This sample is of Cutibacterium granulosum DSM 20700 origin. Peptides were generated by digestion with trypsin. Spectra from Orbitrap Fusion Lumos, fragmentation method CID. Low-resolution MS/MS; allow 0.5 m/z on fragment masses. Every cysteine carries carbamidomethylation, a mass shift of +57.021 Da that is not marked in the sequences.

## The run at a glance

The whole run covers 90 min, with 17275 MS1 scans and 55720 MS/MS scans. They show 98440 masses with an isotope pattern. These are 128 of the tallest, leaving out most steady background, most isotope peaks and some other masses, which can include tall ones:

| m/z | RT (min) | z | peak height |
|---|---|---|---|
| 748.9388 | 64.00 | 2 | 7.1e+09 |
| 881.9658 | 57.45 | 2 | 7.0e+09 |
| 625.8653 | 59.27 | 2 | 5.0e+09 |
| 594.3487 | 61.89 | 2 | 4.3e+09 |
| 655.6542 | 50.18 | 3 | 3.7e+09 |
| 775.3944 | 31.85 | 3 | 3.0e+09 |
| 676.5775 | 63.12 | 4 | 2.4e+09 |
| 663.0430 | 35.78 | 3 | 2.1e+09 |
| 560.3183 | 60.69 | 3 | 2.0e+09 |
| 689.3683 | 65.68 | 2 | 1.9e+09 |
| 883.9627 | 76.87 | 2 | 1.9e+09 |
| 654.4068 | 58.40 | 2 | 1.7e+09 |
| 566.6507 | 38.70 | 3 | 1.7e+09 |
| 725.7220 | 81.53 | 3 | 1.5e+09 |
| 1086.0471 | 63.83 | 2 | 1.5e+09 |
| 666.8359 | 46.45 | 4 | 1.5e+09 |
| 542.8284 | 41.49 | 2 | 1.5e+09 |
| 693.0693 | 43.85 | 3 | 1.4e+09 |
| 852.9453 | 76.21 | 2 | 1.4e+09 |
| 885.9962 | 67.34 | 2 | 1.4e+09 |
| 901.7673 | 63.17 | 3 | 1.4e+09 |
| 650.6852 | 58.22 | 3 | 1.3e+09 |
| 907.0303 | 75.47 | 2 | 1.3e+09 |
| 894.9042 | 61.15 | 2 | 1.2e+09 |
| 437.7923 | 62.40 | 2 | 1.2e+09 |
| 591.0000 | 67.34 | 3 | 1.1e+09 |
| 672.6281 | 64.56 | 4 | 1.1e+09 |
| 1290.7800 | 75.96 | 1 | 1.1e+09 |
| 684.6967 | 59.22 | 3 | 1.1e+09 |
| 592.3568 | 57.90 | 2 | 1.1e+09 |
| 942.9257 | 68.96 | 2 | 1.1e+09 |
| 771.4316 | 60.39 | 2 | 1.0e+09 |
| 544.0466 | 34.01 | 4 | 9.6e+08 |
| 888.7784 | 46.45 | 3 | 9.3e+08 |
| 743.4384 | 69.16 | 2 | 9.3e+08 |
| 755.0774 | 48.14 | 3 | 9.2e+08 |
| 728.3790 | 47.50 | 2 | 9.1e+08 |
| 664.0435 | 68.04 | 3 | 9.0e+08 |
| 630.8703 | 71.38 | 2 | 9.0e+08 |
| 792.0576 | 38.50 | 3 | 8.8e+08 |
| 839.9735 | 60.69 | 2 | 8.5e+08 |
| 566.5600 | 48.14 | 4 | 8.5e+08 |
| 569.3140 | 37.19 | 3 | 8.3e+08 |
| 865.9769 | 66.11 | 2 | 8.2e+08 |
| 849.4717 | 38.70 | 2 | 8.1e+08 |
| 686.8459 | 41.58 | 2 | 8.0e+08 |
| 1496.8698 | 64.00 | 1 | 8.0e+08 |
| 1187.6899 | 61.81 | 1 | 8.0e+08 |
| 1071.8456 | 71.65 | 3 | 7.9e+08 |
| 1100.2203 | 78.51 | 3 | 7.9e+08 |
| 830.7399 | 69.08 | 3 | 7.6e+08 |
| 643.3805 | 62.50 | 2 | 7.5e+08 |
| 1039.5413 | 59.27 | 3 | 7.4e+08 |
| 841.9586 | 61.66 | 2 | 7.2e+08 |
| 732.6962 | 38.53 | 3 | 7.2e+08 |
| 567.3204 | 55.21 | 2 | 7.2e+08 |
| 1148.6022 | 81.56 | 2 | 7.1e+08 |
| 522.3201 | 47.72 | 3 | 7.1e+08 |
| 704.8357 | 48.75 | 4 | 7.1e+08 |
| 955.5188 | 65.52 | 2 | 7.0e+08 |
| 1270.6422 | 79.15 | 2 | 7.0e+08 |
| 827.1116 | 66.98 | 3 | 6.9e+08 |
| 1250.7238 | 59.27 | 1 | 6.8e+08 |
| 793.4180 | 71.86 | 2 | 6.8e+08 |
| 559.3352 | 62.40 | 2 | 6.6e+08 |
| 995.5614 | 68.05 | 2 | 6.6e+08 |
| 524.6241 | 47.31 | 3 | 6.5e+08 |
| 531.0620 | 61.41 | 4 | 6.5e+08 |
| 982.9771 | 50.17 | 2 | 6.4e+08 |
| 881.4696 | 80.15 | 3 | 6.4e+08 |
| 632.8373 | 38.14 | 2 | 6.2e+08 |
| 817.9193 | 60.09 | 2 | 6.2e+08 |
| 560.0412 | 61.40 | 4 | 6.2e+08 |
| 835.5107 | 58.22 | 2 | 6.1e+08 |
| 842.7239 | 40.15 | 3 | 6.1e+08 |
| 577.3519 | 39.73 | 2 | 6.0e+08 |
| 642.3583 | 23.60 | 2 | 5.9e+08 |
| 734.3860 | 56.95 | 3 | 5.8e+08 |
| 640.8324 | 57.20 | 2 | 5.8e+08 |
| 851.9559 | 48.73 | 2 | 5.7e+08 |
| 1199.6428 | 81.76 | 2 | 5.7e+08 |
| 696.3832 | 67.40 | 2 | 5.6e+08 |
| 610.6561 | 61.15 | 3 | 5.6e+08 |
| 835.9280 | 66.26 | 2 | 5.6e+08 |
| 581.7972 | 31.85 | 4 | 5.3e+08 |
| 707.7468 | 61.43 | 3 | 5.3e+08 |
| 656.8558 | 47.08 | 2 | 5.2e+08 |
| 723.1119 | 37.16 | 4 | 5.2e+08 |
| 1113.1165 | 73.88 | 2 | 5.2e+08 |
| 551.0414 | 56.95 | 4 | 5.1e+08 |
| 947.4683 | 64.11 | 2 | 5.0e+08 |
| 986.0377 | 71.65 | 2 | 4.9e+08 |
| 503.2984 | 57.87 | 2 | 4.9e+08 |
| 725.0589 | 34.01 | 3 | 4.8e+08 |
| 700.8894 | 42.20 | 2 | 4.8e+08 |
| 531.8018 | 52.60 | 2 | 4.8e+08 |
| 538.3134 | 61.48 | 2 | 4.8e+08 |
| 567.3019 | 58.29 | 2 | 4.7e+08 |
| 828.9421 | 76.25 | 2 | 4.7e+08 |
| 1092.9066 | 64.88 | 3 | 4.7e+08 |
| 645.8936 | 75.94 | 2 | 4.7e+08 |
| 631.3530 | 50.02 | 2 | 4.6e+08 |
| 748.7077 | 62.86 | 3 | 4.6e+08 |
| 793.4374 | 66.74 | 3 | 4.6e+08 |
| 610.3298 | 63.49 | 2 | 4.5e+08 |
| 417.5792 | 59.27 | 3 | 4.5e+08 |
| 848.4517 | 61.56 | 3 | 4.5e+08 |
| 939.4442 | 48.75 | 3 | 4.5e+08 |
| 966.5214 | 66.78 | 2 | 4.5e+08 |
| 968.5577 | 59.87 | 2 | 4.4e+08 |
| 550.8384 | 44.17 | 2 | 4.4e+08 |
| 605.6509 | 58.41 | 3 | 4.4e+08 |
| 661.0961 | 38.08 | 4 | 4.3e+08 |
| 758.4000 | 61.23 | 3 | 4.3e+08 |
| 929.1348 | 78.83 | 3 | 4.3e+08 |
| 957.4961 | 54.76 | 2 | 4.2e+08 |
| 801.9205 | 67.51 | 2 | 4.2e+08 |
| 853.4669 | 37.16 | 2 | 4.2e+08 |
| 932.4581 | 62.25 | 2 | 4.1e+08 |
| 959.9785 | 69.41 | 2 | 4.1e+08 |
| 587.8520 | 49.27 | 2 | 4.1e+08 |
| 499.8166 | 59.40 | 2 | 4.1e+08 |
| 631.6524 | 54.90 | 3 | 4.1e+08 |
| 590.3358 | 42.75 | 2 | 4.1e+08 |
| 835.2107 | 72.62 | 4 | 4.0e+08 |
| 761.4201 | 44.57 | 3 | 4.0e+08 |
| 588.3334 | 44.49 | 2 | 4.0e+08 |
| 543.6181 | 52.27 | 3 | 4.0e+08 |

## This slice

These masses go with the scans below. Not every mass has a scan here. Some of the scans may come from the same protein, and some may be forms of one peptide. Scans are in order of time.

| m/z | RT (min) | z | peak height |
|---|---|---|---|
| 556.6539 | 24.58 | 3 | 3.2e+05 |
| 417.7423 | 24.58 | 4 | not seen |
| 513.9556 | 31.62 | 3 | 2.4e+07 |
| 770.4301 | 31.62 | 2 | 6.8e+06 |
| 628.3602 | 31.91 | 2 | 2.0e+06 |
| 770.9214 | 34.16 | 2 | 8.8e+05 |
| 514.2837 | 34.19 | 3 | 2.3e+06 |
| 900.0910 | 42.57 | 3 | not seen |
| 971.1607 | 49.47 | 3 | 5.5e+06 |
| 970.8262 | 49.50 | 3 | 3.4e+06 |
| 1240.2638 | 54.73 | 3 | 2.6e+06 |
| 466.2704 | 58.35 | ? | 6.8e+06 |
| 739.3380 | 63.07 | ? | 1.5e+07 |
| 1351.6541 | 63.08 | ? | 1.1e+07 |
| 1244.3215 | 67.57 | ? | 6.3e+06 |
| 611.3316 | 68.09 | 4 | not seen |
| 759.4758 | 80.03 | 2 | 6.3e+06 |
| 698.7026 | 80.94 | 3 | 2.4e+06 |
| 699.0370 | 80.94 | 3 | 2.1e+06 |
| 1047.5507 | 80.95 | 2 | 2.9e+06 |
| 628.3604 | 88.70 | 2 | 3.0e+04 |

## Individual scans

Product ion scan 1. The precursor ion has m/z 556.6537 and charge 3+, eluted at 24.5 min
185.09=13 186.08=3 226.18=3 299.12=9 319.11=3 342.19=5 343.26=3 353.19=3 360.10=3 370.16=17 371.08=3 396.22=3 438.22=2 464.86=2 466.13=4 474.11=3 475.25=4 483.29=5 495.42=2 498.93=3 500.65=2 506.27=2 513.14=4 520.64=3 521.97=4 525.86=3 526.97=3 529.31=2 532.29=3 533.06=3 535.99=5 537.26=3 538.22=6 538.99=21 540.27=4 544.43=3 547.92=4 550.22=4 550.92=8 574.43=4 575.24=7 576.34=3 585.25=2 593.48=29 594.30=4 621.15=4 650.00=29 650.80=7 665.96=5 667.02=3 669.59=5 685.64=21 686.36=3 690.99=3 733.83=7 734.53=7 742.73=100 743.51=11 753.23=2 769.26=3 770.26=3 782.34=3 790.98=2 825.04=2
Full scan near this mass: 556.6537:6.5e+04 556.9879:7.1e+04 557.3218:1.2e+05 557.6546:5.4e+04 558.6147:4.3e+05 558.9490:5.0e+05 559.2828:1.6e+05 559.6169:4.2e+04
Peak assignments: 593.48 = y11 2+; 650.00 = y12 2+; 685.64 = y13 2+; 742.73 = y14 2+; 185.09 = b2; 299.12 = b3; 370.16 = b4; 483.29 = b5; 353.19 = b4-NH3; 371.08 = b4 13C
Suggested sequence: ALNAIDAEASRPALKK
Estimated probability: 0.90
Not ruled out: none found

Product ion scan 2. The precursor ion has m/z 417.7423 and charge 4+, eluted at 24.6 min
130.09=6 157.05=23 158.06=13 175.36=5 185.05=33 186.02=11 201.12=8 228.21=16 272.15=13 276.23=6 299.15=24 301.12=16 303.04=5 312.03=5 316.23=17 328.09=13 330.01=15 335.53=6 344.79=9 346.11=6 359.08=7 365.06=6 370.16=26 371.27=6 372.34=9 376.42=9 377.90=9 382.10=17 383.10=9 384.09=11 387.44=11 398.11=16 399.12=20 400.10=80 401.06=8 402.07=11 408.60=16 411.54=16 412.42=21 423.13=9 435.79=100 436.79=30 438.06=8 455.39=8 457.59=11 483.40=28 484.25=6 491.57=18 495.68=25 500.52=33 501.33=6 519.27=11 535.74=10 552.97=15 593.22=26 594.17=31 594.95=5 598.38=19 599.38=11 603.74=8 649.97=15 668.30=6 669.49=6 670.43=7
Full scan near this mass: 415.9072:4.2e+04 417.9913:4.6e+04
Same neutral mass as scan 1, in a different charge state and at about the same time. Recurring here: scan 1's b2, b3, b4, b5, y11 2+ and y12 2+.
Peak assignments: 500.52 = y9 2+; 535.74 = y10 2+; 593.22 = y11 2+; 649.97 = y12 2+; 185.05 = b2; 299.15 = b3; 370.16 = b4; 483.40 = b5; 598.38 = b6; 669.49 = b7; 130.09 = y1-NH3; 157.05 = a2; 400.10 = b8 2+ or y7 2+; 484.25 = b5 13C
Suggested sequence: ALNAIDAEASRPALKK
Estimated probability: 0.99
Not ruled out: none found

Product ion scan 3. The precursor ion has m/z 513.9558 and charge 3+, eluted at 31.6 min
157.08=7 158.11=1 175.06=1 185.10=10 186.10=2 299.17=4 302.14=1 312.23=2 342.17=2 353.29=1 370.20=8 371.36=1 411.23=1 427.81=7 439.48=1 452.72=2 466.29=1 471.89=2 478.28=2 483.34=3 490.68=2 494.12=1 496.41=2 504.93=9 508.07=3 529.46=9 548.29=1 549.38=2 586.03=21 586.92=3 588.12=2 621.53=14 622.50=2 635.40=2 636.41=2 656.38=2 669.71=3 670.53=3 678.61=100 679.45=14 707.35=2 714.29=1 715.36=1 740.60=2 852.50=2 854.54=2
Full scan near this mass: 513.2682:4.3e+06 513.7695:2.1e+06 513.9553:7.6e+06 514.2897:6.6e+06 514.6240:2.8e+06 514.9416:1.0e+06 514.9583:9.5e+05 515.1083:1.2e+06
Relative to scan 1, this peptide measures about 128.09 Da lighter. Shared peaks include that scan's b2, b3, b4 and b5. Moved by the same mass, divided by the ion's charge: that scan's y11 2+ to 529.46 (y10 2+ here), y12 2+ to 586.03 (y11 2+ here), y13 2+ to 621.53 (y12 2+ here), y14 2+ to 678.61 (y13 2+ here).
Peak assignments: 471.89 = y9 2+; 529.46 = y10 2+; 586.03 = y11 2+; 621.53 = y12 2+; 678.61 = y13 2+; 185.10 = b2; 299.17 = b3; 370.20 = b4; 483.34 = b5; 157.08 = a2; 508.07 = parent-H2O 3+; 371.36 = b4 13C
Suggested sequence: ALNAIDAEASRPALK
Estimated probability: 0.99
Not ruled out: none found

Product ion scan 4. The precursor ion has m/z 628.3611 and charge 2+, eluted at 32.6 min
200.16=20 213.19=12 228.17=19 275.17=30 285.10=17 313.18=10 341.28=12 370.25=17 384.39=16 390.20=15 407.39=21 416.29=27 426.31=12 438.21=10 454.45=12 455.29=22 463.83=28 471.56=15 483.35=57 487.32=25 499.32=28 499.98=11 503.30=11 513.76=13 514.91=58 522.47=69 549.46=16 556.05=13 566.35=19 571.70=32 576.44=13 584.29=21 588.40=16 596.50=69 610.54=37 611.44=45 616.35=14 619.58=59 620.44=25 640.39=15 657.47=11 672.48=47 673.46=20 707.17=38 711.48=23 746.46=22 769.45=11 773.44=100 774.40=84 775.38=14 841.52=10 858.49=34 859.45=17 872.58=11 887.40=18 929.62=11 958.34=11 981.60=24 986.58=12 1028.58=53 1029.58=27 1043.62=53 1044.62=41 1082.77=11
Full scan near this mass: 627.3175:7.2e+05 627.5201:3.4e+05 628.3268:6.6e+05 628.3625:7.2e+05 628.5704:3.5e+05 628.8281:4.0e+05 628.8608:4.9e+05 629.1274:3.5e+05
Peak assignments: 416.29 = y4; 487.32 = y5; 672.48 = y7; 773.44 = y8; 872.58 = y9; 929.62 = y10; 986.58 = y11; 1043.62 = y12; 522.47 = y12 2+; 213.19 = b2; 384.39 = b5; 483.35 = b6; 584.29 = b7; 769.45 = b9; 341.28 = y3-H2O; 566.35 = b7-H2O; 455.29 = a6; 619.58 = parent-H2O 2+; 673.46 = y7 13C; 1044.62 = y12 13C
Suggested sequence: IVGGGVTGQAGALR
Estimated probability: 0.99
Not ruled out: none found

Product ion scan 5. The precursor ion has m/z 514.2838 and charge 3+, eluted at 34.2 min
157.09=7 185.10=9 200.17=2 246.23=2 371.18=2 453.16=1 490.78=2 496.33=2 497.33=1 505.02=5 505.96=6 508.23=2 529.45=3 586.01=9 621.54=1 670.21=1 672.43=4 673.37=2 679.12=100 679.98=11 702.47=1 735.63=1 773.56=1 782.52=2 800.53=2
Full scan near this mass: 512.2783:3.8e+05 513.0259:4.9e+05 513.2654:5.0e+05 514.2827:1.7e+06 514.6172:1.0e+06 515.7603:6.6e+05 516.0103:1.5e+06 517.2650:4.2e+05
Compared with scan 3, this peptide measures about 0.98 Da heavier. The peaks in common include scan 3's b2, y10 2+ and y11 2+.
Peak assignments: 529.45 = y10 2+; 586.01 = y11 2+; 679.12 = y13 2+; 185.10 = b2; 157.09 = a2; 508.23 = parent-H2O 3+
Suggested sequence: ALN[Deamidated]AIDAEASRPALK
Estimated probability: 0.85
Not ruled out: another sequence or form - 0.15

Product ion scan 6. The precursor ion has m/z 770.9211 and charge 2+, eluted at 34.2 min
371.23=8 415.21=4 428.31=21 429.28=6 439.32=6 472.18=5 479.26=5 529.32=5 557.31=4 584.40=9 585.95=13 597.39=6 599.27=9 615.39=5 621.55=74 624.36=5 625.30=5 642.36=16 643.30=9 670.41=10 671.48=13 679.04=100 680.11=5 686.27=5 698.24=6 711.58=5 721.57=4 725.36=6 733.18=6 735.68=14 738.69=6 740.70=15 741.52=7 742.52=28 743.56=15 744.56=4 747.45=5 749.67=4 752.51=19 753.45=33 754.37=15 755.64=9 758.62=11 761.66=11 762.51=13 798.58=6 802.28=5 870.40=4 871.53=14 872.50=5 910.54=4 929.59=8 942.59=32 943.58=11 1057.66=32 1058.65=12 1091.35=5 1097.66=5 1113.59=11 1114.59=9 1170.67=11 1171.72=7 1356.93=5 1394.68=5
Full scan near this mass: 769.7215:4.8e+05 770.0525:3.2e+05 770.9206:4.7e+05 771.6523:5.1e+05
Same neutral mass as scan 5, at another charge and at about the same time. Shared peaks include scan 5's y10 2+, y11 2+ and y13 2+.
Peak assignments: 428.31 = y4; 584.40 = y5; 671.48 = y6; 742.52 = y7; 871.53 = y8; 942.59 = y9; 1057.66 = y10; 529.32 = y10 2+; 1170.67 = y11; 585.95 = y11 2+; 621.55 = y12 2+; 679.04 = y13 2+; 735.68 = y14 2+; 371.23 = b4; 599.27 = b6; 670.41 = b7; 870.40 = b9; 1113.59 = b11; 1394.68 = b14; 642.36 = a7; 429.28 = y4 13C; 743.56 = y7 13C; 872.50 = y8 13C; 943.58 = y9 13C; 1058.65 = y10 13C; 1114.59 = b11 13C; 1171.72 = y11 13C
Suggested sequence: ALN[Deamidated]AIDAEASRPALK
Estimated probability: 0.98
Not ruled out: none found

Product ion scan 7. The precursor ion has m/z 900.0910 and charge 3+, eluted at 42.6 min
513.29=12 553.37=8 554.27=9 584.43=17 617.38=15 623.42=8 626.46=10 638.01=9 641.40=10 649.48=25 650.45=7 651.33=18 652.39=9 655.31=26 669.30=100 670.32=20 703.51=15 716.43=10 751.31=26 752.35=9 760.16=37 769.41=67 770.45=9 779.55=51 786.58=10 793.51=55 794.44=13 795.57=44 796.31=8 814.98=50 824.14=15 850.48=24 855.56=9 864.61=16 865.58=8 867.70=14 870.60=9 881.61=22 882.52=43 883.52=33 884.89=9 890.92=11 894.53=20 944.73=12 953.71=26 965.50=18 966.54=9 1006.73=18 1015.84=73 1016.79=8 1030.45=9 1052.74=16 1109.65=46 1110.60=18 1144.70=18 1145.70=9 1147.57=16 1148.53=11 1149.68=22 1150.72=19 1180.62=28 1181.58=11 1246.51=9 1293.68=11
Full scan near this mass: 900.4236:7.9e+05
Peak assignments: 793.51 = y6; 894.53 = y7; 965.50 = y8; 1109.65 = y10; 1180.62 = y11; 1293.68 = y12; 1015.84 = y19 2+; 554.27 = b5; 669.30 = b6; 703.51 = b13 2+; 760.16 = b14 2+; 795.57 = b15 2+; 824.14 = b16 2+; 867.70 = b17 2+; 953.71 = b19 2+; 651.33 = b6-H2O; 638.01 = b12-H2O 2+; 814.98 = b16-H2O 2+; 652.39 = b6-H2O 13C; 670.32 = b6 13C; 794.44 = y6 13C; 966.54 = y8 13C; 1110.60 = y10 13C; 1181.58 = y11 13C
Suggested sequence: HSVDDDPHGGQFLLAGSATPYEQTR
Estimated probability: 0.99
Not ruled out: none found

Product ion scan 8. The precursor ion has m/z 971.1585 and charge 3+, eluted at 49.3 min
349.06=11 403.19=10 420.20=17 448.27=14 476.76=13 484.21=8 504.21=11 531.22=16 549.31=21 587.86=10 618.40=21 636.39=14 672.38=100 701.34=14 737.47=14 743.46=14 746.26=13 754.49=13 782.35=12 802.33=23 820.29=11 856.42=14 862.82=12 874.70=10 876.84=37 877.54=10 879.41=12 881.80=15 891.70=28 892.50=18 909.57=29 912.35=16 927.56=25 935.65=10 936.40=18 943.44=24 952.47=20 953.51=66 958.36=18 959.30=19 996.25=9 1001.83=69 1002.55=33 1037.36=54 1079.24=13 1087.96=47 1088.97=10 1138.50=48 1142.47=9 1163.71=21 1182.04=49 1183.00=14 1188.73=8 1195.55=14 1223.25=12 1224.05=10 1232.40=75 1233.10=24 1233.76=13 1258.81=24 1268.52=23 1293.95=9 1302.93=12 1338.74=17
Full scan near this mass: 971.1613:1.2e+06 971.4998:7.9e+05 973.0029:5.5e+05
Peak assignments: 856.42 = y8; 953.51 = y9; 876.84 = y17 2+; 1001.83 = y19 2+; 1037.36 = y20 2+; 1087.96 = y21 2+; 1138.50 = y22 2+; 1182.04 = y23 2+; 1232.40 = y24 2+; 1268.52 = y25 2+; 448.27 = b5; 549.31 = b6; 636.39 = b7; 737.47 = b8; 909.57 = b10; 531.22 = b6-H2O; 618.40 = b7-H2O
Suggested sequence: AYAAATSTTASYSQILDAATPGQAQ[Deamidated]KPAR
Estimated probability: 0.30
Not ruled out: AYAAATSTTASYSQILDAATPGQ[Deamidated]AQKPAR - 0.25; AYAAATSTTASYSQ[Deamidated]ILDAATPGQAQKPAR - 0.25; AYAAATSTTASYSQILDAATPGQAQKPAR via the M+1 peak - 0.05
Either deamidation, or the instrument picked a heavier isotope.

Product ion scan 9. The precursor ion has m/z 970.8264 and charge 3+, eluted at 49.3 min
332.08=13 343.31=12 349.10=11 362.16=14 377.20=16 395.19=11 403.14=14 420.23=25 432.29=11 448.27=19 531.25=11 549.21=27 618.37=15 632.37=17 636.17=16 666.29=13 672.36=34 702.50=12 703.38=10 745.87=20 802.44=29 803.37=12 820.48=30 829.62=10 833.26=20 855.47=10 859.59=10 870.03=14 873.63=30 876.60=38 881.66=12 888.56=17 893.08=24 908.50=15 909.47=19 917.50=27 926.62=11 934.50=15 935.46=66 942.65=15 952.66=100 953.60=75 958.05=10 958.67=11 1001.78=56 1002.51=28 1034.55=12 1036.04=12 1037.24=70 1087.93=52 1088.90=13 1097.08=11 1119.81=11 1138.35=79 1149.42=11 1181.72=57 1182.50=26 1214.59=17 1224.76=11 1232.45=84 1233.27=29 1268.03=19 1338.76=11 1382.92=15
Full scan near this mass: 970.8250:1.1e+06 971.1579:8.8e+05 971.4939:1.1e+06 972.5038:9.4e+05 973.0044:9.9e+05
Peak assignments: 343.31 = y3; 855.47 = y8; 952.66 = y9; 833.26 = y16 2+; 876.60 = y17 2+; 958.05 = y18 2+; 1001.78 = y19 2+; 1037.24 = y20 2+; 1087.93 = y21 2+; 1138.35 = y22 2+; 1181.72 = y23 2+; 1232.45 = y24 2+; 1268.03 = y25 2+; 1338.76 = y27 2+; 893.08 = y27 3+; 377.20 = b4; 448.27 = b5; 549.21 = b6; 636.17 = b7; 909.47 = b10; 934.50 = y9-H2O; 531.25 = b6-H2O; 618.37 = b7-H2O; 820.48 = b9-H2O; 953.60 = y9 13C
Suggested sequence: AYAAATSTTASYSQILDAATPGQAQKPAR
Estimated probability: 0.99
Not ruled out: none found

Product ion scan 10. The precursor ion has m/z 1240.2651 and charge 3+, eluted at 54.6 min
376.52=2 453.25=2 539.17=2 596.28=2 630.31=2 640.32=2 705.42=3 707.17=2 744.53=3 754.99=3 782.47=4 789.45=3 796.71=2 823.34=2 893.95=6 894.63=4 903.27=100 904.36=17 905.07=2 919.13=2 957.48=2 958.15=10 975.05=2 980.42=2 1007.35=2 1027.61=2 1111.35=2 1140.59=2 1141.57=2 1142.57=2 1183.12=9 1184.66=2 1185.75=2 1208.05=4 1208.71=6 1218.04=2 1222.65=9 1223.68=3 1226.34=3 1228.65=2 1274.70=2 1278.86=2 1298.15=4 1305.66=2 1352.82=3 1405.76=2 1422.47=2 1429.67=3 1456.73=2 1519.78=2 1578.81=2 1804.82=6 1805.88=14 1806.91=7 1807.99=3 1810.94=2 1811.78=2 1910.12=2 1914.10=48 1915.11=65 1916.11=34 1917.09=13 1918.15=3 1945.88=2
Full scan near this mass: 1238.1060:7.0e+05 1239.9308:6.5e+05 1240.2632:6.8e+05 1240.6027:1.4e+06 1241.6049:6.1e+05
Peak assignments: -
Suggested sequence: no confident match

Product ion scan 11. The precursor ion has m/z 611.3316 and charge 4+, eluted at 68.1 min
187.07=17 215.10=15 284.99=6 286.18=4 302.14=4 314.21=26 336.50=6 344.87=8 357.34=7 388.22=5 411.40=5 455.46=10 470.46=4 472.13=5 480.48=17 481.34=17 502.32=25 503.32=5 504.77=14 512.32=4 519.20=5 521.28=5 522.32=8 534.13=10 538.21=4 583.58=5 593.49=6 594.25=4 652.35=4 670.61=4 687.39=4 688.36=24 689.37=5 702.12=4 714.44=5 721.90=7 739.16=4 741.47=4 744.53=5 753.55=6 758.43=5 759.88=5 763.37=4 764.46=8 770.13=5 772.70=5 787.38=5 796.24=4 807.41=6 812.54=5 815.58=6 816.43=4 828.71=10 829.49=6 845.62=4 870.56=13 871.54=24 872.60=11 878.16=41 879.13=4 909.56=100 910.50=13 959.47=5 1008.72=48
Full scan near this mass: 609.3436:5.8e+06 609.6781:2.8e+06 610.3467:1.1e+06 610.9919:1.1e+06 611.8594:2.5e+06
Peak assignments: 502.32 = y4; 688.36 = y5; 787.38 = y6; 753.55 = y12 2+; 828.71 = b14 2+; 878.16 = b15 2+; 909.56 = a8; 503.32 = y4 13C; 689.37 = y5 13C
Suggested sequence: NRPLLVDEWQHVPAVWDVIR
Estimated probability: 0.75
Not ruled out: another sequence or form - 0.25

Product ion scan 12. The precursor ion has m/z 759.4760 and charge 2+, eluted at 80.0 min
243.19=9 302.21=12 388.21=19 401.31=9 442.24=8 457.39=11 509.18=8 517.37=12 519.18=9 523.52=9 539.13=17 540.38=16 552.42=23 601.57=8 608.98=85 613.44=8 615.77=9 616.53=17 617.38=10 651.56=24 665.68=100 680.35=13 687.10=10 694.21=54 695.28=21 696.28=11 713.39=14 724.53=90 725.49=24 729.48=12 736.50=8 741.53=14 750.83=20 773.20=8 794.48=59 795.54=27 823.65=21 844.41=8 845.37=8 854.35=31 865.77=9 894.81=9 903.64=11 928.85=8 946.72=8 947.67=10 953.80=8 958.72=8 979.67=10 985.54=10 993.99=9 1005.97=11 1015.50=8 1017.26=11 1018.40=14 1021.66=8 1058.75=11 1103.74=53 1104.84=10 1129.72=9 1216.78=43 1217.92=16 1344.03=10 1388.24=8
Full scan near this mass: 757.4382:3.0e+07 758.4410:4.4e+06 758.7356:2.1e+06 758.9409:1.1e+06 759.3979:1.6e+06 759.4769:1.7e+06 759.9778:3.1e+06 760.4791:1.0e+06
Peak assignments: 302.21 = y3; 724.53 = y7; 823.65 = y8; 979.67 = y10; 539.13 = b5; 794.48 = b8; 1103.74 = b11; 1216.78 = b12; 608.98 = b12 2+; 665.68 = b13 2+; 694.21 = b14 2+; 750.83 = parent-H2O 2+; 725.49 = y7 13C; 795.54 = b8 13C; 1104.84 = b11 13C; 1217.92 = b12 13C
Suggested sequence: RPDGIGVVPLVLLGL
Estimated probability: 0.99
Not ruled out: none found

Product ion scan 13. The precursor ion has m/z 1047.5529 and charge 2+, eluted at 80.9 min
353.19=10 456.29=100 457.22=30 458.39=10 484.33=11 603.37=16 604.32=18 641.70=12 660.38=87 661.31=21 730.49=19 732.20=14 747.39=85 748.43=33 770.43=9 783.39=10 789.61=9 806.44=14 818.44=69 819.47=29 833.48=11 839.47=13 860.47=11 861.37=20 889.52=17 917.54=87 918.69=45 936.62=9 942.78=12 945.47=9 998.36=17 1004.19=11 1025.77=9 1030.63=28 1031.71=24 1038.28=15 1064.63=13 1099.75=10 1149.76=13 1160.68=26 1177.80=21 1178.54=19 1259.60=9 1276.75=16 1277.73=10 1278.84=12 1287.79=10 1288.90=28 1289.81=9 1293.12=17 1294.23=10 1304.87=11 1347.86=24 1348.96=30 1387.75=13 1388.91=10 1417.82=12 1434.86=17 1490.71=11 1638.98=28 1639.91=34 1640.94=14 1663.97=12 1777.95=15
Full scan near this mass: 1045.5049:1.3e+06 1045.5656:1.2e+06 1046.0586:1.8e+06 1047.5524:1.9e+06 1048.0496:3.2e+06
Peak assignments: 456.29 = y4; 603.37 = y5; 660.38 = y6; 747.39 = y7; 818.44 = y8; 917.54 = y9; 1030.63 = y10; 1387.75 = y13; 945.47 = y17 2+; 806.44 = b7; 1064.63 = b9; 1276.75 = b11; 1434.86 = b13; 1638.98 = b15; 730.49 = y7-NH3; 457.22 = y4 13C; 661.31 = y6 13C; 748.43 = y7 13C; 819.47 = y8 13C; 918.69 = y9 13C; 1277.73 = b11 13C; 1388.91 = y13 13C; 1639.91 = b15 13C
Suggested sequence: FGLPEYVEEIVASGFPAIR
Estimated probability: 0.99
Not ruled out: none found

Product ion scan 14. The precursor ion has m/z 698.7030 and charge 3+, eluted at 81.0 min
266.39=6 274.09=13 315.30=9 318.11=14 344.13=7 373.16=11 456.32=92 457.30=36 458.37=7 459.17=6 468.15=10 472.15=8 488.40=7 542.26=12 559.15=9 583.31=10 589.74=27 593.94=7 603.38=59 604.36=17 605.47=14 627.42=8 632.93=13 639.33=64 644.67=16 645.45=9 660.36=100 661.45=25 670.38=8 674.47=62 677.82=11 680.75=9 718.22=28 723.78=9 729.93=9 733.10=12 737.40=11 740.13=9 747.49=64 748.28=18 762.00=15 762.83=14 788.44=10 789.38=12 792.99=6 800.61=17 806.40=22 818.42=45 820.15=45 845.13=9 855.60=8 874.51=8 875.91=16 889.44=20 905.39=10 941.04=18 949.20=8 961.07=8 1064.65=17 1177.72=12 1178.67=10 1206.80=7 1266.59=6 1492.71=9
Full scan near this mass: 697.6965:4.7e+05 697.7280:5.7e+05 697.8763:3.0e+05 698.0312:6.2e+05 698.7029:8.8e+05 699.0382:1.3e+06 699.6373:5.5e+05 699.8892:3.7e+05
The same neutral mass as scan 13, at another charge and at about the same time. The peaks in common include scan 13's b7, y4, y5, y6, y7 and y8.
Peak assignments: 456.32 = y4; 603.38 = y5; 660.36 = y6; 747.49 = y7; 818.42 = y8; 644.67 = y12 2+; 889.44 = y16 2+; 318.11 = b3; 806.40 = b7; 1177.72 = b10; 589.74 = b10 2+; 674.47 = b12 2+; 718.22 = b13 2+; 820.15 = b15 2+; 788.44 = b7-H2O; 737.40 = b14-H2O 2+; 457.30 = y4 13C; 604.36 = y5 13C; 661.45 = y6 13C; 1178.67 = b10 13C
Suggested sequence: FGLPEYVEEIVASGFPAIR
Estimated probability: 0.99
Not ruled out: none found

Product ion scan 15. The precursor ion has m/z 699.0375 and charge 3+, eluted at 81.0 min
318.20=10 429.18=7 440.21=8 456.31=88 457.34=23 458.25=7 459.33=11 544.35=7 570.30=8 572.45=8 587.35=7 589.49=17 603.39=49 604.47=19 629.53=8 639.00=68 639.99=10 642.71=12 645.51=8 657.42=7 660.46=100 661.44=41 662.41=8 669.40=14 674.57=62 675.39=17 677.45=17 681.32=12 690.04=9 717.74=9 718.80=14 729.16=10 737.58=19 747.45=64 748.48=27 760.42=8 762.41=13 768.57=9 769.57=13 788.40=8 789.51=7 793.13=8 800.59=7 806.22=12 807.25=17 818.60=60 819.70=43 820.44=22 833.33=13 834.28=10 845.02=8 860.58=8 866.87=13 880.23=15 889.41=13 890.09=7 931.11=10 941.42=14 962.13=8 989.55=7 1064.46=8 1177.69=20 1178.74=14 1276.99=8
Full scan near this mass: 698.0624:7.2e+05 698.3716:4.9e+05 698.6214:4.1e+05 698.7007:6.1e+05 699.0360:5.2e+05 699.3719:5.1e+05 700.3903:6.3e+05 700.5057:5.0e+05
Peak assignments: 456.31 = y4; 603.39 = y5; 660.46 = y6; 747.45 = y7; 818.60 = y8; 459.33 = y9 2+; 889.41 = y16 2+; 318.20 = b3; 544.35 = b5; 1064.46 = b9; 1177.69 = b10; 589.49 = b10 2+; 639.00 = b11 2+; 674.57 = b12 2+; 800.59 = y8-H2O; 880.23 = y16-H2O 2+; 788.40 = b7-H2O; 737.58 = b14-H2O 2+; 457.34 = y4 13C; 604.47 = y5 13C; 661.44 = y6 13C; 748.48 = y7 13C; 1178.74 = b10 13C
Suggested sequence: FGLPEYVEEIVASGFPAIR via the M+1 peak
Estimated probability: 0.99
Not ruled out: none found

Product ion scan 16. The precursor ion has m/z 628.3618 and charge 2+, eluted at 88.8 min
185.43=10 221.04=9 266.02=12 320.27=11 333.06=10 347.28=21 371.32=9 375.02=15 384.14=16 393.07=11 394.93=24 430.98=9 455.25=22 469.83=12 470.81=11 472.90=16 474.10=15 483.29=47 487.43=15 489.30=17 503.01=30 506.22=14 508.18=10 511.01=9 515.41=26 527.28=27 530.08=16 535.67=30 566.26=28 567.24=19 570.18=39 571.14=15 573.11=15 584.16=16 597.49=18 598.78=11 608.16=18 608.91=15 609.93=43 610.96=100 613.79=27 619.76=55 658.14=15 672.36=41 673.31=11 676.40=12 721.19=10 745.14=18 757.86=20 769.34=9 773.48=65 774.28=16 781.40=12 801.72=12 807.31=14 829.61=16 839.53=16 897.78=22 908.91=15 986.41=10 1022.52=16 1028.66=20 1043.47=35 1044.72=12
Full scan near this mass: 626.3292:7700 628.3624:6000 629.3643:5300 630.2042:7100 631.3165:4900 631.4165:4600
The same precursor as scan 4, but 56 min later. Recurring here: scan 4's b6, b7, b9, y5, y7, y8, y11 and y12.
Peak assignments: 487.43 = y5; 672.36 = y7; 773.48 = y8; 986.41 = y11; 1043.47 = y12; 384.14 = b5; 483.29 = b6; 584.16 = b7; 769.34 = b9; 566.26 = b7-H2O; 455.25 = a6; 619.76 = parent-H2O 2+; 673.31 = y7 13C; 774.28 = y8 13C
Suggested sequence: IVGGGVTGQAGALR
Estimated probability: 0.99
Not ruled out: none found

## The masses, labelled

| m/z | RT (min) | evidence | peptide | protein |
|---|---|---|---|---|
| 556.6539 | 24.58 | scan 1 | ALNAIDAEASRPALKK | rpsI |
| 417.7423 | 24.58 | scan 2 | ALNAIDAEASRPALKK | rpsI |
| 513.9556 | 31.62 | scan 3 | ALNAIDAEASRPALK | rpsI |
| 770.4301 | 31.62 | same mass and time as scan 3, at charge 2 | ALNAIDAEASRPALK | rpsI |
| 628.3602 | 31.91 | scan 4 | IVGGGVTGQAGALR | rpsI |
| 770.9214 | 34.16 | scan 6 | ALN[Deamidated]AIDAEASRPALK | rpsI |
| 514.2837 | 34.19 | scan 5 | ALN[Deamidated]AIDAEASRPALK | rpsI |
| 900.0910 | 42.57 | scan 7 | HSVDDDPHGGQFLLAGSATPYEQTR | ATP-binding protein (U1GFY8) |
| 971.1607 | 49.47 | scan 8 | AYAAATSTTASYSQILDAATPGQAQ[Deamidated]KPAR (uncertain) | ATP-binding protein (U1GFY8) |
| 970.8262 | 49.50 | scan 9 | AYAAATSTTASYSQILDAATPGQAQKPAR | ATP-binding protein (U1GFY8) |
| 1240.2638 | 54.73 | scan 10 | unlabelled | - |
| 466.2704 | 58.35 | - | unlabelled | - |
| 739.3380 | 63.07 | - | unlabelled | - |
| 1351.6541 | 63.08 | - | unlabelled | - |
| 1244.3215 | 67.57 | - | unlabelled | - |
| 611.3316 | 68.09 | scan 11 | NRPLLVDEWQHVPAVWDVIR (uncertain) | ATP-binding protein (U1GFY8), if the peptide is right |
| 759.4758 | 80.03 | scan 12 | RPDGIGVVPLVLLGL | ATP-binding protein (U1GFY8) |
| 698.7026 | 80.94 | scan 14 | FGLPEYVEEIVASGFPAIR | ATP-binding protein (U1GFY8) |
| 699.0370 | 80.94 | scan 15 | FGLPEYVEEIVASGFPAIR via the M+1 peak | ATP-binding protein (U1GFY8) |
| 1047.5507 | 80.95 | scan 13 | FGLPEYVEEIVASGFPAIR | ATP-binding protein (U1GFY8) |
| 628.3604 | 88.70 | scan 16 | IVGGGVTGQAGALR | rpsI |

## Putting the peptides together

- Scans 1, 2, 3, 4, 5, 6 and 16: 3 peptides of Small ribosomal subunit protein uS9 (rpsI, A0A9X5LV10). These scans cover residues 108-121 and 127-142 of its 172 residues.
- Scans 7, 8, 9, 12, 13, 14 and 15: 4 peptides of ATP-binding protein (H641_04094, U1GFY8). These scans cover residues 86-110, 157-175, 217-245 and 409-423 of its 423 residues. Scan 11 may belong here too.